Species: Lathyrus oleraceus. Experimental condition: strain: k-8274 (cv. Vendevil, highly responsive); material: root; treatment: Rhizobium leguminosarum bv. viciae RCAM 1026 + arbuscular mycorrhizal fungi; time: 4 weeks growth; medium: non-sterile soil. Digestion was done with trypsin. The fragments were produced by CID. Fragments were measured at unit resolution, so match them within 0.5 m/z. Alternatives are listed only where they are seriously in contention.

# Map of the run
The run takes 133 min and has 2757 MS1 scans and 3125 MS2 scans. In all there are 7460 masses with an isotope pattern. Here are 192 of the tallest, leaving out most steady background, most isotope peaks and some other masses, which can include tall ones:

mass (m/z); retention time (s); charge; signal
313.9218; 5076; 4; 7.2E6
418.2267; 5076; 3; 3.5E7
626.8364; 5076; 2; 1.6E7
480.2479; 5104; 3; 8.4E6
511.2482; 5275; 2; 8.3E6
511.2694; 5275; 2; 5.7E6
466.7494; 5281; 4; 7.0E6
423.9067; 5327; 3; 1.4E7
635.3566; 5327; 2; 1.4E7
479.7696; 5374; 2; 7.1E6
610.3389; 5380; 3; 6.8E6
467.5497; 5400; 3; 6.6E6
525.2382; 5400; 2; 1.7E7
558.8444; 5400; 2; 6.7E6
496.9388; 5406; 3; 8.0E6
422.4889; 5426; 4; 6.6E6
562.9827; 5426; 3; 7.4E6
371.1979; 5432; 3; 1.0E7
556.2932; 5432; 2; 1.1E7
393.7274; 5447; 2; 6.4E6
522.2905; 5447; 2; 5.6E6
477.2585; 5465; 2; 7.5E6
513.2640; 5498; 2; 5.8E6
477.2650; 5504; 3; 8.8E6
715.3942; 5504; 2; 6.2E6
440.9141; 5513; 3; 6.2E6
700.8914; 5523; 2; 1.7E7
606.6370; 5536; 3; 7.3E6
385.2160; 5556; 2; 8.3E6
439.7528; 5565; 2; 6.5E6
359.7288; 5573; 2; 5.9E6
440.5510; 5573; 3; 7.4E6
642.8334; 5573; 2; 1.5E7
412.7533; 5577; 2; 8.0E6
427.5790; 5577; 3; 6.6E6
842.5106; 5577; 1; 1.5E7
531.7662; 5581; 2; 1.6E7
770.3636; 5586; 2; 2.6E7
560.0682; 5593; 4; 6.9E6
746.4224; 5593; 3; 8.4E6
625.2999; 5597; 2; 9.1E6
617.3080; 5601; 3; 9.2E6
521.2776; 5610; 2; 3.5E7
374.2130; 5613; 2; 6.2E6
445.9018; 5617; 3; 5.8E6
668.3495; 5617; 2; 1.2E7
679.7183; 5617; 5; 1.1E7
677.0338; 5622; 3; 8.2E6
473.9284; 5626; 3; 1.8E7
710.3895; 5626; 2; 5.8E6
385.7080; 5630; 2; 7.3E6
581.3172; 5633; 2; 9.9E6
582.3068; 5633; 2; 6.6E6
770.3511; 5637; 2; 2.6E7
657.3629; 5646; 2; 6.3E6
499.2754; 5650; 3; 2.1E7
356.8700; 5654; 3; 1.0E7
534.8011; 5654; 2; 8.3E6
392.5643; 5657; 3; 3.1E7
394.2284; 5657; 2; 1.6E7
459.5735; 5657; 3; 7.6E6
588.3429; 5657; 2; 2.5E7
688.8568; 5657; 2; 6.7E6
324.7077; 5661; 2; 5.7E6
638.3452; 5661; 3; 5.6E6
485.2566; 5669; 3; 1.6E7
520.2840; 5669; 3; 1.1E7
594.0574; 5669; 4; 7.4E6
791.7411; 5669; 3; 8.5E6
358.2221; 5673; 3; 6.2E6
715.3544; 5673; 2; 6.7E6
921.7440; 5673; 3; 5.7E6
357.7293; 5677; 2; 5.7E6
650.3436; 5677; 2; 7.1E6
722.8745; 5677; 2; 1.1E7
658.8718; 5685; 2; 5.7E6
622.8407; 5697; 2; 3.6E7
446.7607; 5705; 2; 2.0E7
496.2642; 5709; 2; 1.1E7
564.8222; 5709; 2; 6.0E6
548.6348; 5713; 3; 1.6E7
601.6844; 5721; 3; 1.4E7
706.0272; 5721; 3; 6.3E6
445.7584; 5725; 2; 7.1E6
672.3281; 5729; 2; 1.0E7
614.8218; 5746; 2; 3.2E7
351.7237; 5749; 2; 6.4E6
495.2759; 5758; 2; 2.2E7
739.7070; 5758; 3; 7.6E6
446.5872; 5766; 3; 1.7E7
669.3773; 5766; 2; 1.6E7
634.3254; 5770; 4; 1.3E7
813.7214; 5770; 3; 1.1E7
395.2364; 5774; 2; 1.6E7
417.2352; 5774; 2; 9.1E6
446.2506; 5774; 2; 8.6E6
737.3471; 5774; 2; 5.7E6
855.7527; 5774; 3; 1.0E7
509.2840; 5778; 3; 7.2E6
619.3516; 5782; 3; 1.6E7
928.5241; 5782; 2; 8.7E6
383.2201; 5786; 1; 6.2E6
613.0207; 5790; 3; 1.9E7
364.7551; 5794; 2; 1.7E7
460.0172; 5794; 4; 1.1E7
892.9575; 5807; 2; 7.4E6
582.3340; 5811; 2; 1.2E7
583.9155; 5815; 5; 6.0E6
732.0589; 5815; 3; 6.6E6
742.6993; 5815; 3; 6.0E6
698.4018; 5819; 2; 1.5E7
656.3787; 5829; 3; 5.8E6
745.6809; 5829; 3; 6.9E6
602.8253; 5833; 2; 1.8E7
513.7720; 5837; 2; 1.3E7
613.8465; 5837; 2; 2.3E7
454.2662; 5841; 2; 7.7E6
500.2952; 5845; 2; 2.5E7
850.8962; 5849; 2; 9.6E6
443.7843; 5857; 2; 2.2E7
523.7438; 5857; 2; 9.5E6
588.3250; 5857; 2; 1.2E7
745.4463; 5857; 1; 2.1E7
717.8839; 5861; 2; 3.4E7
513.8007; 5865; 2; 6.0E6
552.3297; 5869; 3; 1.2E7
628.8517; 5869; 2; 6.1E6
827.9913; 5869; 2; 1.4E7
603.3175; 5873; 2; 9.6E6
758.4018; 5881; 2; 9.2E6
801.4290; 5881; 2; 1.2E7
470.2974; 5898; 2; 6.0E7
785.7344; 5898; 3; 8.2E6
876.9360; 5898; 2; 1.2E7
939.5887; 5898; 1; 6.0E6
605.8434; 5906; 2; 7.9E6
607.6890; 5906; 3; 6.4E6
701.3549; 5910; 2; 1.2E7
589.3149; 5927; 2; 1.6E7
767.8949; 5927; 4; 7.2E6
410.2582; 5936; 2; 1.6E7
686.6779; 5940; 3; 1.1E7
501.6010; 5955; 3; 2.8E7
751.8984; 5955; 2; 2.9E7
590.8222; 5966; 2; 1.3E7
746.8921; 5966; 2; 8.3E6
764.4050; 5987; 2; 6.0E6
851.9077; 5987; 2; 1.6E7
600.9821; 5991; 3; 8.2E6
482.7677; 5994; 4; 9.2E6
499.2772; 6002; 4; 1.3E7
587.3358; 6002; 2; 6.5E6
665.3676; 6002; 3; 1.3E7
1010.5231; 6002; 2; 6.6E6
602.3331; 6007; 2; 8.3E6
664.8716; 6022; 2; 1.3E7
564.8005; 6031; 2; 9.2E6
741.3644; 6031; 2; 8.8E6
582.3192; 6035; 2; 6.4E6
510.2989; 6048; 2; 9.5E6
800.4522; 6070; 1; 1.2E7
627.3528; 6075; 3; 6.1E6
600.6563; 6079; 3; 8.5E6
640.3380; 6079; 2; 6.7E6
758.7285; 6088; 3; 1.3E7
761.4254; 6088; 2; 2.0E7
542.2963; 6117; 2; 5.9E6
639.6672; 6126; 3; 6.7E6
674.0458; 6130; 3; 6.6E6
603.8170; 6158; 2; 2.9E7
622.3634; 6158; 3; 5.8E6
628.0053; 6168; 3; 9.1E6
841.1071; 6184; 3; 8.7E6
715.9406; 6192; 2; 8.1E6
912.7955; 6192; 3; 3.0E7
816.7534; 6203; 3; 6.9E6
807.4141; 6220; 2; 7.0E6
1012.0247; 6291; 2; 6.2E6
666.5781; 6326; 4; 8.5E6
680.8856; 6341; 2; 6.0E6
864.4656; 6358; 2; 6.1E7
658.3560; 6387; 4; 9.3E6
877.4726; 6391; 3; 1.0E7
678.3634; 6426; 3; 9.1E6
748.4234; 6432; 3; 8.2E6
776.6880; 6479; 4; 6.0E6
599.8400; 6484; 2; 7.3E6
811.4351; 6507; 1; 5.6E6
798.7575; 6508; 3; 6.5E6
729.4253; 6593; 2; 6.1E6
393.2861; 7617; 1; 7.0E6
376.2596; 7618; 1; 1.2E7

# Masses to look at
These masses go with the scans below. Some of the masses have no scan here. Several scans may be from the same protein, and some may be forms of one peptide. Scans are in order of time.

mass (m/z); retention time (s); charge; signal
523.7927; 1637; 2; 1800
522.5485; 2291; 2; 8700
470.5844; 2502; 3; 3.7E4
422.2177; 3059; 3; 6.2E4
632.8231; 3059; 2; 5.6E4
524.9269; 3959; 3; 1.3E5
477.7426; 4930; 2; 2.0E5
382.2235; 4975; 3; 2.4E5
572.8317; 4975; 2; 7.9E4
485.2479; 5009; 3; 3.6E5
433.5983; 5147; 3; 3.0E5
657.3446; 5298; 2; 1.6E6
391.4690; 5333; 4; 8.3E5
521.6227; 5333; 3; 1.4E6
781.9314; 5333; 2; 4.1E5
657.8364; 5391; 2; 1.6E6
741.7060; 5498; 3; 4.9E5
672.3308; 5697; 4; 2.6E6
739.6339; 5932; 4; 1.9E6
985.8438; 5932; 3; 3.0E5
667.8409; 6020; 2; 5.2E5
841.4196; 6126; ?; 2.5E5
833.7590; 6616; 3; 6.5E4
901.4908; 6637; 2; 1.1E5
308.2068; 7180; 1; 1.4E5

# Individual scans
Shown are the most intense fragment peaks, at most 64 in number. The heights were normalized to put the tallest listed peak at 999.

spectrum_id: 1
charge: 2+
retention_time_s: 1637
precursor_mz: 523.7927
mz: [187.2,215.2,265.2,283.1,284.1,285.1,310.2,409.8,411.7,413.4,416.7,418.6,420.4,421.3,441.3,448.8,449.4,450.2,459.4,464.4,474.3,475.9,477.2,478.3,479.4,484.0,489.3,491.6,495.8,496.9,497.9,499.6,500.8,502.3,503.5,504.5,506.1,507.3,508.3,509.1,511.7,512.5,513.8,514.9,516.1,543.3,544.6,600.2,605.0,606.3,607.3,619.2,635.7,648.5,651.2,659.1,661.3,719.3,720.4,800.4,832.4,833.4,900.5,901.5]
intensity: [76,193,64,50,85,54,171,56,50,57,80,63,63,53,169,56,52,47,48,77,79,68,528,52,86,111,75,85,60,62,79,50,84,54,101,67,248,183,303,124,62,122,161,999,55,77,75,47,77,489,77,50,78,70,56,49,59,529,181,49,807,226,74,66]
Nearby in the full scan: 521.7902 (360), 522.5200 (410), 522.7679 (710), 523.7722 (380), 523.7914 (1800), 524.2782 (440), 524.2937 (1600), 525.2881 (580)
Peak annotations: 477.2: y5; 606.3: y6; 719.3: y7; 832.4: y8; 416.7: y8++; 215.2: b2; 441.3: b4; 900.5: b9; 310.2: b3-H2O; 187.2: a2; 413.4: a4; 514.9: precursor-H2O++; 478.3: y5 isotope; 607.3: y6 isotope; 720.4: y7 isotope; 833.4: y8 isotope
Matches: {"LTIIEGGESK": "98%"}

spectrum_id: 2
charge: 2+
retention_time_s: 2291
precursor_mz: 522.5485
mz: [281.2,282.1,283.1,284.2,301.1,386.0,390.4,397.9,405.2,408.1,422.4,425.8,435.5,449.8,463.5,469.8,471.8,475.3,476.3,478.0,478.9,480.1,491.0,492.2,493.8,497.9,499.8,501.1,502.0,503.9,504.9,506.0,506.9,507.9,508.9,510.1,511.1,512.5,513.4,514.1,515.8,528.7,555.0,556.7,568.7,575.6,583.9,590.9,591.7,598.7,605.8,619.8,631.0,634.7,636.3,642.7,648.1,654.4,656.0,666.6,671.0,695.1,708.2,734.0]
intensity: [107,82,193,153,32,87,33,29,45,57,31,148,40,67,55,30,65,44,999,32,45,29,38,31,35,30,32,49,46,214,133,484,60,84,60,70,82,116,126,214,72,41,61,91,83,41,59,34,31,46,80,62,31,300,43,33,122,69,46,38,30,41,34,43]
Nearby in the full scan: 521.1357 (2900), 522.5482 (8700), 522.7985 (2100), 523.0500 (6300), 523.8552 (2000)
Peak annotations: none
Matches: unidentified

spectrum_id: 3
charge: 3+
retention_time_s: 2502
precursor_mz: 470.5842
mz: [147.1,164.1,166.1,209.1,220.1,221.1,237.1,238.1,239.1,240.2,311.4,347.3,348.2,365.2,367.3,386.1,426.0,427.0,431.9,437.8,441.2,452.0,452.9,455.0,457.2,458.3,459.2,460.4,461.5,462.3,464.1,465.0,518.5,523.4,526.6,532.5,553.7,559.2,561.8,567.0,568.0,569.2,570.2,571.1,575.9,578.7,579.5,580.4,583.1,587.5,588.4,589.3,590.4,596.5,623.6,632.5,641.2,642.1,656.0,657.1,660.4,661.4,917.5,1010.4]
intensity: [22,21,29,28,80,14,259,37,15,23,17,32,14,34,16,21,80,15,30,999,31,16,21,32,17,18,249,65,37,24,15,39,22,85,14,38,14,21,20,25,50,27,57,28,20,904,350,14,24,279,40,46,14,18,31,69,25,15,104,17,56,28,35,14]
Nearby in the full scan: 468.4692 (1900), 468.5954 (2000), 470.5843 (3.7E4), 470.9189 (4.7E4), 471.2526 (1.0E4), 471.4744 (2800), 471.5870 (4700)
Peak annotations: 147.1: y1; 347.3: y3; 589.3: y5; 660.4: y6; 917.5: y8; 459.2: y8++; 587.5: y10++; 656.0: y11++; 437.8: y11+++; 237.1: b2; 365.2: b3; 532.5: b9++; 568.0: b10++; 632.5: b11++; 220.1: b2-NH3; 209.1: a2; 523.4: y9++ or b9-H2O++; 578.7: y10-H2O++ or y10-NH3++; 590.4: y5 isotope; 661.4: y6 isotope
Matches: {"VHQKEQAEIAEK": "99%"}

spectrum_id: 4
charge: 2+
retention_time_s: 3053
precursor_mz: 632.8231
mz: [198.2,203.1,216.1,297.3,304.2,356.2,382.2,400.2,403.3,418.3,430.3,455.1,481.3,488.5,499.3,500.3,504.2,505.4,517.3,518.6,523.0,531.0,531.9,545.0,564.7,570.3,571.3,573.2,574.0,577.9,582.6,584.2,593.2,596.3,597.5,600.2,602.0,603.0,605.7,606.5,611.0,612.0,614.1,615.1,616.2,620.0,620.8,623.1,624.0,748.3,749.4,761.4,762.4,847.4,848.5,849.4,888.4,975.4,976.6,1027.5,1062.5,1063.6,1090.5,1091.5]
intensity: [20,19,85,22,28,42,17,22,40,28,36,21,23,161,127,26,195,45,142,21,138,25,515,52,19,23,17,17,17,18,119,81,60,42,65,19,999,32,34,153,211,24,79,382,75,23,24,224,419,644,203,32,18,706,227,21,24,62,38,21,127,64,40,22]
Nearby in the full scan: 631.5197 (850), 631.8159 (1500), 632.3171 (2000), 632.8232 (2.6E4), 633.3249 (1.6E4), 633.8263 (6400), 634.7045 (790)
Peak annotations: 304.2: y2; 403.3: y3; 504.2: y4; 748.3: y6; 847.4: y7; 975.4: y8; 488.5: y8++; 1062.5: y9; 531.9: y9++; 582.6: y10++; 203.1: b2; 418.3: b4; 517.3: b5; 761.4: b7; 1090.5: b10; 523.0: y9-H2O++; 400.2: b4-H2O; 499.3: b5-H2O; 624.0: precursor-H2O++; 505.4: y4 isotope; 749.4: y6 isotope; 762.4: b7 isotope; 848.5: y7 isotope; 976.6: y8 isotope; 1063.6: y9 isotope; 1091.5: b10 isotope
Matches: {"TTSKVDETVER": "99%"}

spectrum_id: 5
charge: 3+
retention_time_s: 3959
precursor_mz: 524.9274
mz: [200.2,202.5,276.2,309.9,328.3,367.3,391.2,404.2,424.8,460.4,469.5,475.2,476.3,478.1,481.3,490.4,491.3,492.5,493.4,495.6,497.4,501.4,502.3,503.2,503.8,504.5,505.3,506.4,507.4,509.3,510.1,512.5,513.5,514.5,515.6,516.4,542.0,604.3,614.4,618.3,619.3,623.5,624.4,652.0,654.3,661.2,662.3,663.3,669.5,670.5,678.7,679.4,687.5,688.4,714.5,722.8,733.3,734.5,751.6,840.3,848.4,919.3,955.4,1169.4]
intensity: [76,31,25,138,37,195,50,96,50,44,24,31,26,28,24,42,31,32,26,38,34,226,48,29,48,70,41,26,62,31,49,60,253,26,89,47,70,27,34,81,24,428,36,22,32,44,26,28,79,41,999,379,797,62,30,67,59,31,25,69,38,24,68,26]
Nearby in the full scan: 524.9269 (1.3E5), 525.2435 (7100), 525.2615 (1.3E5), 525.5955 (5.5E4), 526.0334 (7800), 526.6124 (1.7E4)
Peak annotations: 404.2: y3; 618.3: y5; 309.9: y5++; 733.3: y6; 367.3: y6++; 848.4: y7; 424.8: y7++; 623.5: y10++; 687.5: y11++; 200.2: b2; 654.3: b5; 840.3: b7; 955.4: b8; 1169.4: b10; 663.3: b11++; 501.4: y12+++ or y4-H2O; 678.7: y11-H2O++ or y11-NH3++; 619.3: y5 isotope
Matches: {"AKQYYADDVDRTK": "99%"}

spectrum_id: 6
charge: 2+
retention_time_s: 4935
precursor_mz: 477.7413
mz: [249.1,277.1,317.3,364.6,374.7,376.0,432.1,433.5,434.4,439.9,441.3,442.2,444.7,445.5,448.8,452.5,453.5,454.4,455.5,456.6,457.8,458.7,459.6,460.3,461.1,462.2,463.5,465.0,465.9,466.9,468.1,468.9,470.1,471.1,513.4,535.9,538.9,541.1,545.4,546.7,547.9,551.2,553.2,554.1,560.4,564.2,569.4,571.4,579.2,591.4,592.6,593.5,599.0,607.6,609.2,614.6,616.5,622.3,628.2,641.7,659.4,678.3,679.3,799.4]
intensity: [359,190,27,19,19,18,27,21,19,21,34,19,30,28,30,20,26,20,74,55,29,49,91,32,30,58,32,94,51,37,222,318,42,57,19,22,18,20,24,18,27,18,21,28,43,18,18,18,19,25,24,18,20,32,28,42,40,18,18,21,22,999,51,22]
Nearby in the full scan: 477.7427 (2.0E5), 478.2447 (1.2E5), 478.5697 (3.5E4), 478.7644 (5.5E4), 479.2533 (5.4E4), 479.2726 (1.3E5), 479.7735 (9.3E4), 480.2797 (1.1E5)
Peak annotations: 591.4: y5; 678.3: y6; 277.1: b2; 249.1: a2; 468.9: precursor-H2O++
Matches: {"YISDLSEK": "75%", "other": "25%"}

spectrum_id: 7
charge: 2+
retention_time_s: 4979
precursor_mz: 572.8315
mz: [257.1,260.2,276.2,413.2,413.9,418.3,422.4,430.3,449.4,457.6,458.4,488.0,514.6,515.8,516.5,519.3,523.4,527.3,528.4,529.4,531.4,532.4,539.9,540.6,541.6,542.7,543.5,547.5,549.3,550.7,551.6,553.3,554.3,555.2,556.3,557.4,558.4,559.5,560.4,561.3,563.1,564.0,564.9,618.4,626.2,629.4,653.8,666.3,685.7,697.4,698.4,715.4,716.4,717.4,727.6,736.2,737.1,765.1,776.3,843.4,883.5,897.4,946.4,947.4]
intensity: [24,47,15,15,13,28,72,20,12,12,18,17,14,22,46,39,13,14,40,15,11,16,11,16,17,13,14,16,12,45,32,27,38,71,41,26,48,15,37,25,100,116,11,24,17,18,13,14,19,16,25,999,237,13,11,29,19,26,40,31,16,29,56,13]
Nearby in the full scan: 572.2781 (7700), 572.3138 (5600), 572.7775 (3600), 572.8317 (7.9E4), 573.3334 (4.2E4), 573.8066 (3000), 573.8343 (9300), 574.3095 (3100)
Peak annotations: 418.3: y4; 519.3: y5; 260.2: y5++; 618.4: y6; 715.4: y7; 843.4: y8; 422.4: y8++; 516.5: y10++; 430.3: b4; 698.4: y7-NH3; 564.0: precursor-H2O++; 716.4: y7 isotope
Matches: {"LGMKPVTGVSR": "99%"}

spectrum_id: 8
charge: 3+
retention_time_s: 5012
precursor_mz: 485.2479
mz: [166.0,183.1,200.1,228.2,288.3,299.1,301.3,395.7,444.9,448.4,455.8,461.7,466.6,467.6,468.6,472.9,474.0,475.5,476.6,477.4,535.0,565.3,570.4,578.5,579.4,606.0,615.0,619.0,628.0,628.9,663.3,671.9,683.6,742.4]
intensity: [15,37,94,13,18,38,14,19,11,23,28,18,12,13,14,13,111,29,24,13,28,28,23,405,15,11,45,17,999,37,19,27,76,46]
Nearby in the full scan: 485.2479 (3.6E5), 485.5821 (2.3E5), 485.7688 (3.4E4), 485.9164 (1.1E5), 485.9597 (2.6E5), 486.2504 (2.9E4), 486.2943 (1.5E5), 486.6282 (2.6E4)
Peak annotations: 535.0: y9++; 578.5: y10++; 628.0: y11++; 200.1: b2; 299.1: b3; 183.1: b2-NH3
Matches: {"AQVSYDSASKELR": "90%"}

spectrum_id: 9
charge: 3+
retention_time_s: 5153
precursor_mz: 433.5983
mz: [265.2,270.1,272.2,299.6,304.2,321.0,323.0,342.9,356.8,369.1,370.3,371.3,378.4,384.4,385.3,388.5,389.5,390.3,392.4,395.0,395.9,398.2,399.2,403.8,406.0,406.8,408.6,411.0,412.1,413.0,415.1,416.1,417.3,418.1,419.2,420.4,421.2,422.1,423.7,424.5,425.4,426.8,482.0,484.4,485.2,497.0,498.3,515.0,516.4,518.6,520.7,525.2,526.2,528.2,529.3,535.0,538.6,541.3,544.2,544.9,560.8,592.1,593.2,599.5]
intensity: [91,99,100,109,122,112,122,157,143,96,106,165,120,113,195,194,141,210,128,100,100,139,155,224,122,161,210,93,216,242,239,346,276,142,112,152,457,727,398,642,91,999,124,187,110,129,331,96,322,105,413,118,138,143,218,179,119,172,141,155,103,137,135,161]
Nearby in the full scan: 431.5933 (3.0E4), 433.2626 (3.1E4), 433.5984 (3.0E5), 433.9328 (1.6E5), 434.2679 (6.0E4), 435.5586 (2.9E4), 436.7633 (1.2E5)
Peak annotations: none
Matches: no peptide assigned

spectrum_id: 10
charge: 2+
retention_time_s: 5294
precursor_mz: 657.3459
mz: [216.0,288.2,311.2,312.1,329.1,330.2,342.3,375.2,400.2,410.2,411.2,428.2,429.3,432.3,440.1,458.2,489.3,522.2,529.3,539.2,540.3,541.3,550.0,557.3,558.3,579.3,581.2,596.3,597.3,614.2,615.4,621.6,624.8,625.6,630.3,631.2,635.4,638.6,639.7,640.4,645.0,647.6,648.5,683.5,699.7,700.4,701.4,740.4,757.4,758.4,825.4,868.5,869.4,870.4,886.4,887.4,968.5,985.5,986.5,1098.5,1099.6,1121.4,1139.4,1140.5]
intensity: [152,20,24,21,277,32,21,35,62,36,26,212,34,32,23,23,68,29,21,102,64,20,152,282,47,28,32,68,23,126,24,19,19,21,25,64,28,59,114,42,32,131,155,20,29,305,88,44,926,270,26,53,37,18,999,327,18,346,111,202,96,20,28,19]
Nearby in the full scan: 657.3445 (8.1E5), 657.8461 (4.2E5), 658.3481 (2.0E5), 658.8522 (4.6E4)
Peak annotations: 288.2: y2; 375.2: y3; 432.3: y4; 489.3: y5; 700.4: y7; 757.4: y8; 886.4: y9; 985.5: y10; 1098.5: y11; 550.0: y11++; 216.0: b2; 329.1: b3; 428.2: b4; 557.3: b5; 614.2: b6; 825.4: b8; 1139.4: b12; 740.4: y8-NH3; 868.5: y9-H2O; 311.2: b3-H2O; 410.2: b4-H2O; 539.2: b5-H2O; 596.3: b6-H2O; 400.2: a4; 529.3: a5; 648.5: precursor-H2O++; 429.3: b4 isotope; 558.3: b5 isotope; 615.4: b6 isotope; 701.4: y7 isotope; 758.4: y8 isotope; 887.4: y9 isotope; 986.5: y10 isotope; 1099.6: y11 isotope; 1140.5: b12 isotope
Matches: {"SQLVEGPNGGSIR": "99%"}

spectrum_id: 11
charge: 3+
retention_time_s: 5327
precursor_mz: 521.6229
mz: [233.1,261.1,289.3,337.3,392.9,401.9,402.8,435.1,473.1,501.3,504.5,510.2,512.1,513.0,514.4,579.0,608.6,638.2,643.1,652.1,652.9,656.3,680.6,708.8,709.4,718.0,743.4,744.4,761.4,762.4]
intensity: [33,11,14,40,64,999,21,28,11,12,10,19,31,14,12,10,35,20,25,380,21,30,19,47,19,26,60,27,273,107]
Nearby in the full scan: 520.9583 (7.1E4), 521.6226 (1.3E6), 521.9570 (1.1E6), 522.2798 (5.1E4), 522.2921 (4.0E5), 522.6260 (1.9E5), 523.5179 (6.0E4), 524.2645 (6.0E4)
Peak annotations: 337.3: y6++; 401.9: y7++; 608.6: y11++; 652.1: y12++; 435.1: y12+++; 761.4: b7; 638.2: b11++; 656.3: y6-NH3; 392.9: y7-H2O++; 743.4: b7-H2O; 233.1: a2; 762.4: b7 isotope
Matches: {"FLSGLKDERVEAAK": "90%"}

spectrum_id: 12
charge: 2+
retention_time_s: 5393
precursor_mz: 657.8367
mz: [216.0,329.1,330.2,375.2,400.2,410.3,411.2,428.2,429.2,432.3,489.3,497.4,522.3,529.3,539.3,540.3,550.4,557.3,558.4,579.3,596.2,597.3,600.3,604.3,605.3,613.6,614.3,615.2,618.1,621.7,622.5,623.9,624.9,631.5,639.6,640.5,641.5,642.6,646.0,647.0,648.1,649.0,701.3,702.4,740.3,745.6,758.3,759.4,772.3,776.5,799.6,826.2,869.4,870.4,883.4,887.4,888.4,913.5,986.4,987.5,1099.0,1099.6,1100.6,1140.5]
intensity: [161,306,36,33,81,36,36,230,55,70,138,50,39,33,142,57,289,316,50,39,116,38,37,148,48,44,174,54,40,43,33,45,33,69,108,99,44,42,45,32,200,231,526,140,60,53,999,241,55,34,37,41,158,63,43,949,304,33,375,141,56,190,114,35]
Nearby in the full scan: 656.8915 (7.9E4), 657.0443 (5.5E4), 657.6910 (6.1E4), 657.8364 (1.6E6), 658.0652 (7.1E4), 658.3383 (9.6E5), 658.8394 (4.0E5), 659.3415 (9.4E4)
Compared with scan 10, the neutral mass is about 0.98 Da heavier. Recurring here: that scan's b2, b3, b4, b5, y3, y4, y5 and y11++.
Peak annotations: 375.2: y3; 432.3: y4; 489.3: y5; 604.3: y6; 701.3: y7; 758.3: y8; 887.4: y9; 986.4: y10; 1099.6: y11; 550.4: y11++; 216.0: b2; 329.1: b3; 428.2: b4; 557.3: b5; 883.4: b9; 1140.5: b12; 740.3: y8-H2O; 869.4: y9-H2O; 410.3: b4-H2O; 411.2: b4-NH3; 539.3: b5-H2O; 400.2: a4; 529.3: a5; 614.3: b6 or y12++; 649.0: precursor-H2O++; 429.2: b4 isotope; 558.4: b5 isotope; 605.3: y6 isotope; 702.4: y7 isotope; 759.4: y8 isotope; 888.4: y9 isotope; 987.5: y10 isotope; 1100.6: y11 isotope
Matches: {"SQLVEGPN[+0.9840]GGSIR": "99%"}

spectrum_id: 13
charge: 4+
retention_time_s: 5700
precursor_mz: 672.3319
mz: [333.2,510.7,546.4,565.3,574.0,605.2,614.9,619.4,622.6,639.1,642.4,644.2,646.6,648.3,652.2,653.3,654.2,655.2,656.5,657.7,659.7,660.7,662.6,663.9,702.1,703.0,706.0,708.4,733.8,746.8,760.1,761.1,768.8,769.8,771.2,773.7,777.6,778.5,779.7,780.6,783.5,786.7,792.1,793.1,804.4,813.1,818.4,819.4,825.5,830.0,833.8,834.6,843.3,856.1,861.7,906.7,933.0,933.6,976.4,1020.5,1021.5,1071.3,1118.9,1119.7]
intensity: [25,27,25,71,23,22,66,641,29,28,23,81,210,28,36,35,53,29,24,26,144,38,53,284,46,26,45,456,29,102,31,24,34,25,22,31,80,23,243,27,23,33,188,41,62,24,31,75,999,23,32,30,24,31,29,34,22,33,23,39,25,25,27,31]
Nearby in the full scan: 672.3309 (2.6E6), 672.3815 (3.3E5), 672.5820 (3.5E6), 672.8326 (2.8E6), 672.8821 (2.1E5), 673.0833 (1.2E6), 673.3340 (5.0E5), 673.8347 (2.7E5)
Peak annotations: 546.4: y5; 804.4: y7; 1020.5: y9; 792.1: y14++; 708.4: y18+++; 746.8: y19+++; 779.7: y20+++; 565.3: b5; 976.4: b8; 333.2: b3-H2O; 1021.5: y9 isotope
Matches: {"NVHVDYFTKGDYNLSEEELKASK": "99%"}

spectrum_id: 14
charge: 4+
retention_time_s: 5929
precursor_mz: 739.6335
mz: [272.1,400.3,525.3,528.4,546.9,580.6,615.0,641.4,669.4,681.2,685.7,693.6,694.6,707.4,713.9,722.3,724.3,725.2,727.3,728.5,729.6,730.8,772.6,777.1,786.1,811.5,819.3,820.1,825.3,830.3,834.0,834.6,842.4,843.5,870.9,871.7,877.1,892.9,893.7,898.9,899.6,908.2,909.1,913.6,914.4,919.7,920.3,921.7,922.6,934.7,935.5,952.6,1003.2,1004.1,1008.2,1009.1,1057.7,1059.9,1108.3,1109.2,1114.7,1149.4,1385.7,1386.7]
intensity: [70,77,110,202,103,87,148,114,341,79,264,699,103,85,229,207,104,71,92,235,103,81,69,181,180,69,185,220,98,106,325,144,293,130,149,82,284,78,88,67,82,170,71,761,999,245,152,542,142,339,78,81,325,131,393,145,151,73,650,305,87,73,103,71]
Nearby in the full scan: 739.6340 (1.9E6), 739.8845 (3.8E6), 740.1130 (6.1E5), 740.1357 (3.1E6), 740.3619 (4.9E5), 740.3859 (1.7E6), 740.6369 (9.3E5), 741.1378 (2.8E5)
Peak annotations: 272.1: y2; 400.3: y3; 528.4: y4; 641.4: y5; 842.4: y7; 580.6: y10++; 1385.7: y12; 693.6: y12++; 819.3: y14++; 546.9: y14+++; 892.9: y15++; 921.7: y16++; 615.0: y16+++; 1003.2: y17++; 669.4: y17+++; 1059.9: y18++; 1108.3: y19++; 834.0: y22+++; 877.1: y23+++; 919.7: y24+++; 786.1: b14++; 834.6: b15++; 898.9: b16++; 934.7: b17++; 1008.2: b18++; 1057.7: b19++; 772.6: b21+++; 1149.4: b21-H2O++; 728.5: y6 or b13++; 777.1: b14-H2O++ or y20+++; 825.3: b15-H2O++ or y7-NH3; 1114.7: b10 or b20++; 843.5: y7 isotope; 1386.7: y12 isotope
Matches: {"AKQEGNLPLYGFHDPEAFVNSIQKPR": "99%"}

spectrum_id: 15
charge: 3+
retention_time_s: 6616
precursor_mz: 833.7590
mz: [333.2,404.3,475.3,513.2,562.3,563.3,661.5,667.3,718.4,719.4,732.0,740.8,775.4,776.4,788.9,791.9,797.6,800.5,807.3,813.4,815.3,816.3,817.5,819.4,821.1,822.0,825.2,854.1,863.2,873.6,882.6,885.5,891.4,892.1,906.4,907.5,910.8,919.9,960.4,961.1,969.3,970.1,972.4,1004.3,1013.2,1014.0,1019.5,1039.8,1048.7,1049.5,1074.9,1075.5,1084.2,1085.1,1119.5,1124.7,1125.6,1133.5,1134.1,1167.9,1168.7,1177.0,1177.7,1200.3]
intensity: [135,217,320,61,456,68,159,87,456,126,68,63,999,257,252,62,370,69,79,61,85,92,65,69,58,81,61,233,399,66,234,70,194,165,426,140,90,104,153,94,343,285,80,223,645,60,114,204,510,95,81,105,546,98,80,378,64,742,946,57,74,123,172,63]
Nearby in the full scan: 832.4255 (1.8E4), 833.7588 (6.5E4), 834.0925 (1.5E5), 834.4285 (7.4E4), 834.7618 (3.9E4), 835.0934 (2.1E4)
Peak annotations: none
Matches: no peptide assigned

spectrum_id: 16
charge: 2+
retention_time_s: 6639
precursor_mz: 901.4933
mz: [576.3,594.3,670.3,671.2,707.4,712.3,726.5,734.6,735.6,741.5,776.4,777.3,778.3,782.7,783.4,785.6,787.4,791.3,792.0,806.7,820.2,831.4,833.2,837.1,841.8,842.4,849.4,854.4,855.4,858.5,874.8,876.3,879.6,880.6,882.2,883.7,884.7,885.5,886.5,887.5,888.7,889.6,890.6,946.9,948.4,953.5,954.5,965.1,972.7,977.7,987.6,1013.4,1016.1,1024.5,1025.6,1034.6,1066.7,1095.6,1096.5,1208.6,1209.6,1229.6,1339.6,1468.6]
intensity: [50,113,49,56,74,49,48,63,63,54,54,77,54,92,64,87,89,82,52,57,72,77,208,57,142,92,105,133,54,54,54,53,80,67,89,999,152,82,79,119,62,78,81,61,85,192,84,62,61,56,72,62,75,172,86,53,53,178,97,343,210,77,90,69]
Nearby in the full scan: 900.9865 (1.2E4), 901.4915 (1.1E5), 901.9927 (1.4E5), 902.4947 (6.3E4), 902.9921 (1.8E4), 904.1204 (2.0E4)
Peak annotations: 594.3: y5; 707.4: y6; 849.4: y8; 948.4: y9; 854.4: b9; 953.5: b10; 1024.5: b11; 1095.6: b12; 1208.6: b13; 1339.6: b14; 1468.6: b15; 791.3: b16++; 831.4: y8-H2O; 855.4: b9 isotope; 954.5: b10 isotope; 1025.6: b11 isotope; 1096.5: b12 isotope; 1209.6: b13 isotope
Matches: {"ALKAANGDIVAAIMELTT": "99%"}

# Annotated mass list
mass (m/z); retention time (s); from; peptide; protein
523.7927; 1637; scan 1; LTIIEGGESK; Pathoproteinsis- protein 10 (A0A9D5BMI6)
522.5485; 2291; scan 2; unknown; -
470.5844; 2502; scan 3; VHQKEQAEIAEK; 2-oxoglutarate dehydrogenase, mitochondrial (A0A9D4Y1Z3)
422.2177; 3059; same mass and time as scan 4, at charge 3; TTSKVDETVER; 6-phosphogluconate dehydrogenase, decarboxylating (A0A9D4Y793)
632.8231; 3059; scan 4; TTSKVDETVER; 6-phosphogluconate dehydrogenase, decarboxylating (A0A9D4Y793)
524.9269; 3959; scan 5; AKQYYADDVDRTK; 2-oxoglutarate dehydrogenase, mitochondrial (A0A9D4Y1Z3)
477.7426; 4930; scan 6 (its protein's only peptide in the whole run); YISDLSEK (uncertain); Probable 6-phosphogluconolactonase (A0A9D4W1G7), if the peptide is right (rests on one peptide)
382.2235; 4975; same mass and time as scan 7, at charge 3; LGMKPVTGVSR; NAC-A/B domain-containing protein (A0A9D4XU61)
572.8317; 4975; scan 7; LGMKPVTGVSR; NAC-A/B domain-containing protein (A0A9D4XU61)
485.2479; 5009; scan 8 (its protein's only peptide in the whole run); AQVSYDSASKELR; Legume lectin domain-containing protein (A0A9D4YE59) (rests on one peptide)
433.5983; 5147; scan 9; unknown; -
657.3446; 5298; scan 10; SQLVEGPNGGSIR; Pathoproteinsis- protein 10 (A0A9D5BMI6)
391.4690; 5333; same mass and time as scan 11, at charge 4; FLSGLKDERVEAAK; 6-phosphogluconate dehydrogenase, decarboxylating (A0A9D4Y793)
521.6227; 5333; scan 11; FLSGLKDERVEAAK; 6-phosphogluconate dehydrogenase, decarboxylating (A0A9D4Y793)
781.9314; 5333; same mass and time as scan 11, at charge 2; FLSGLKDERVEAAK; 6-phosphogluconate dehydrogenase, decarboxylating (A0A9D4Y793)
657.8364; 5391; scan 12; SQLVEGPN[+0.9840]GGSIR; Pathoproteinsis- protein 10 (A0A9D5BMI6)
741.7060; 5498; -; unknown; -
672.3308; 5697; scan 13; NVHVDYFTKGDYNLSEEELKASK; Pathoproteinsis- protein 10 (A0A9D5BMI6)
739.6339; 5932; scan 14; AKQEGNLPLYGFHDPEAFVNSIQKPR; 6-phosphogluconate dehydrogenase, decarboxylating (A0A9D4Y793)
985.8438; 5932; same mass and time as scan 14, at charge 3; AKQEGNLPLYGFHDPEAFVNSIQKPR; 6-phosphogluconate dehydrogenase, decarboxylating (A0A9D4Y793)
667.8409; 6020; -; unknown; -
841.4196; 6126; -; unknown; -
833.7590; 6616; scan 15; unknown; -
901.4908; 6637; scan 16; ALKAANGDIVAAIMELTT; NAC-A/B domain-containing protein (A0A9D4XU61)
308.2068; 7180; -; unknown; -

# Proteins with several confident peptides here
- Scans 1, 10, 12 and 13: 3 peptides of Pathoproteinsis- protein 10 (KIW84_014349, A0A9D5BMI6). These scans cover residues 56-65 and 102-137 of its 157 residues.
- Scans 3 and 5: 2 peptides of 2-oxoglutarate dehydrogenase, mitochondrial (KIW84_035600, A0A9D4Y1Z3). These scans cover residues 381-393 and 1001-1012 of its 1023 residues.
- Scans 4, 11 and 14: 3 peptides of 6-phosphogluconate dehydrogenase, decarboxylating (KIW84_035858, A0A9D4Y793). These scans cover residues 37-73 and 294-307 of its 486 residues.
- Scans 7 and 16: 2 peptides of NAC-A/B domain-containing protein (KIW84_032764, A0A9D4XU61). These scans cover residues 73-83 and 184-201 of its 201 residues.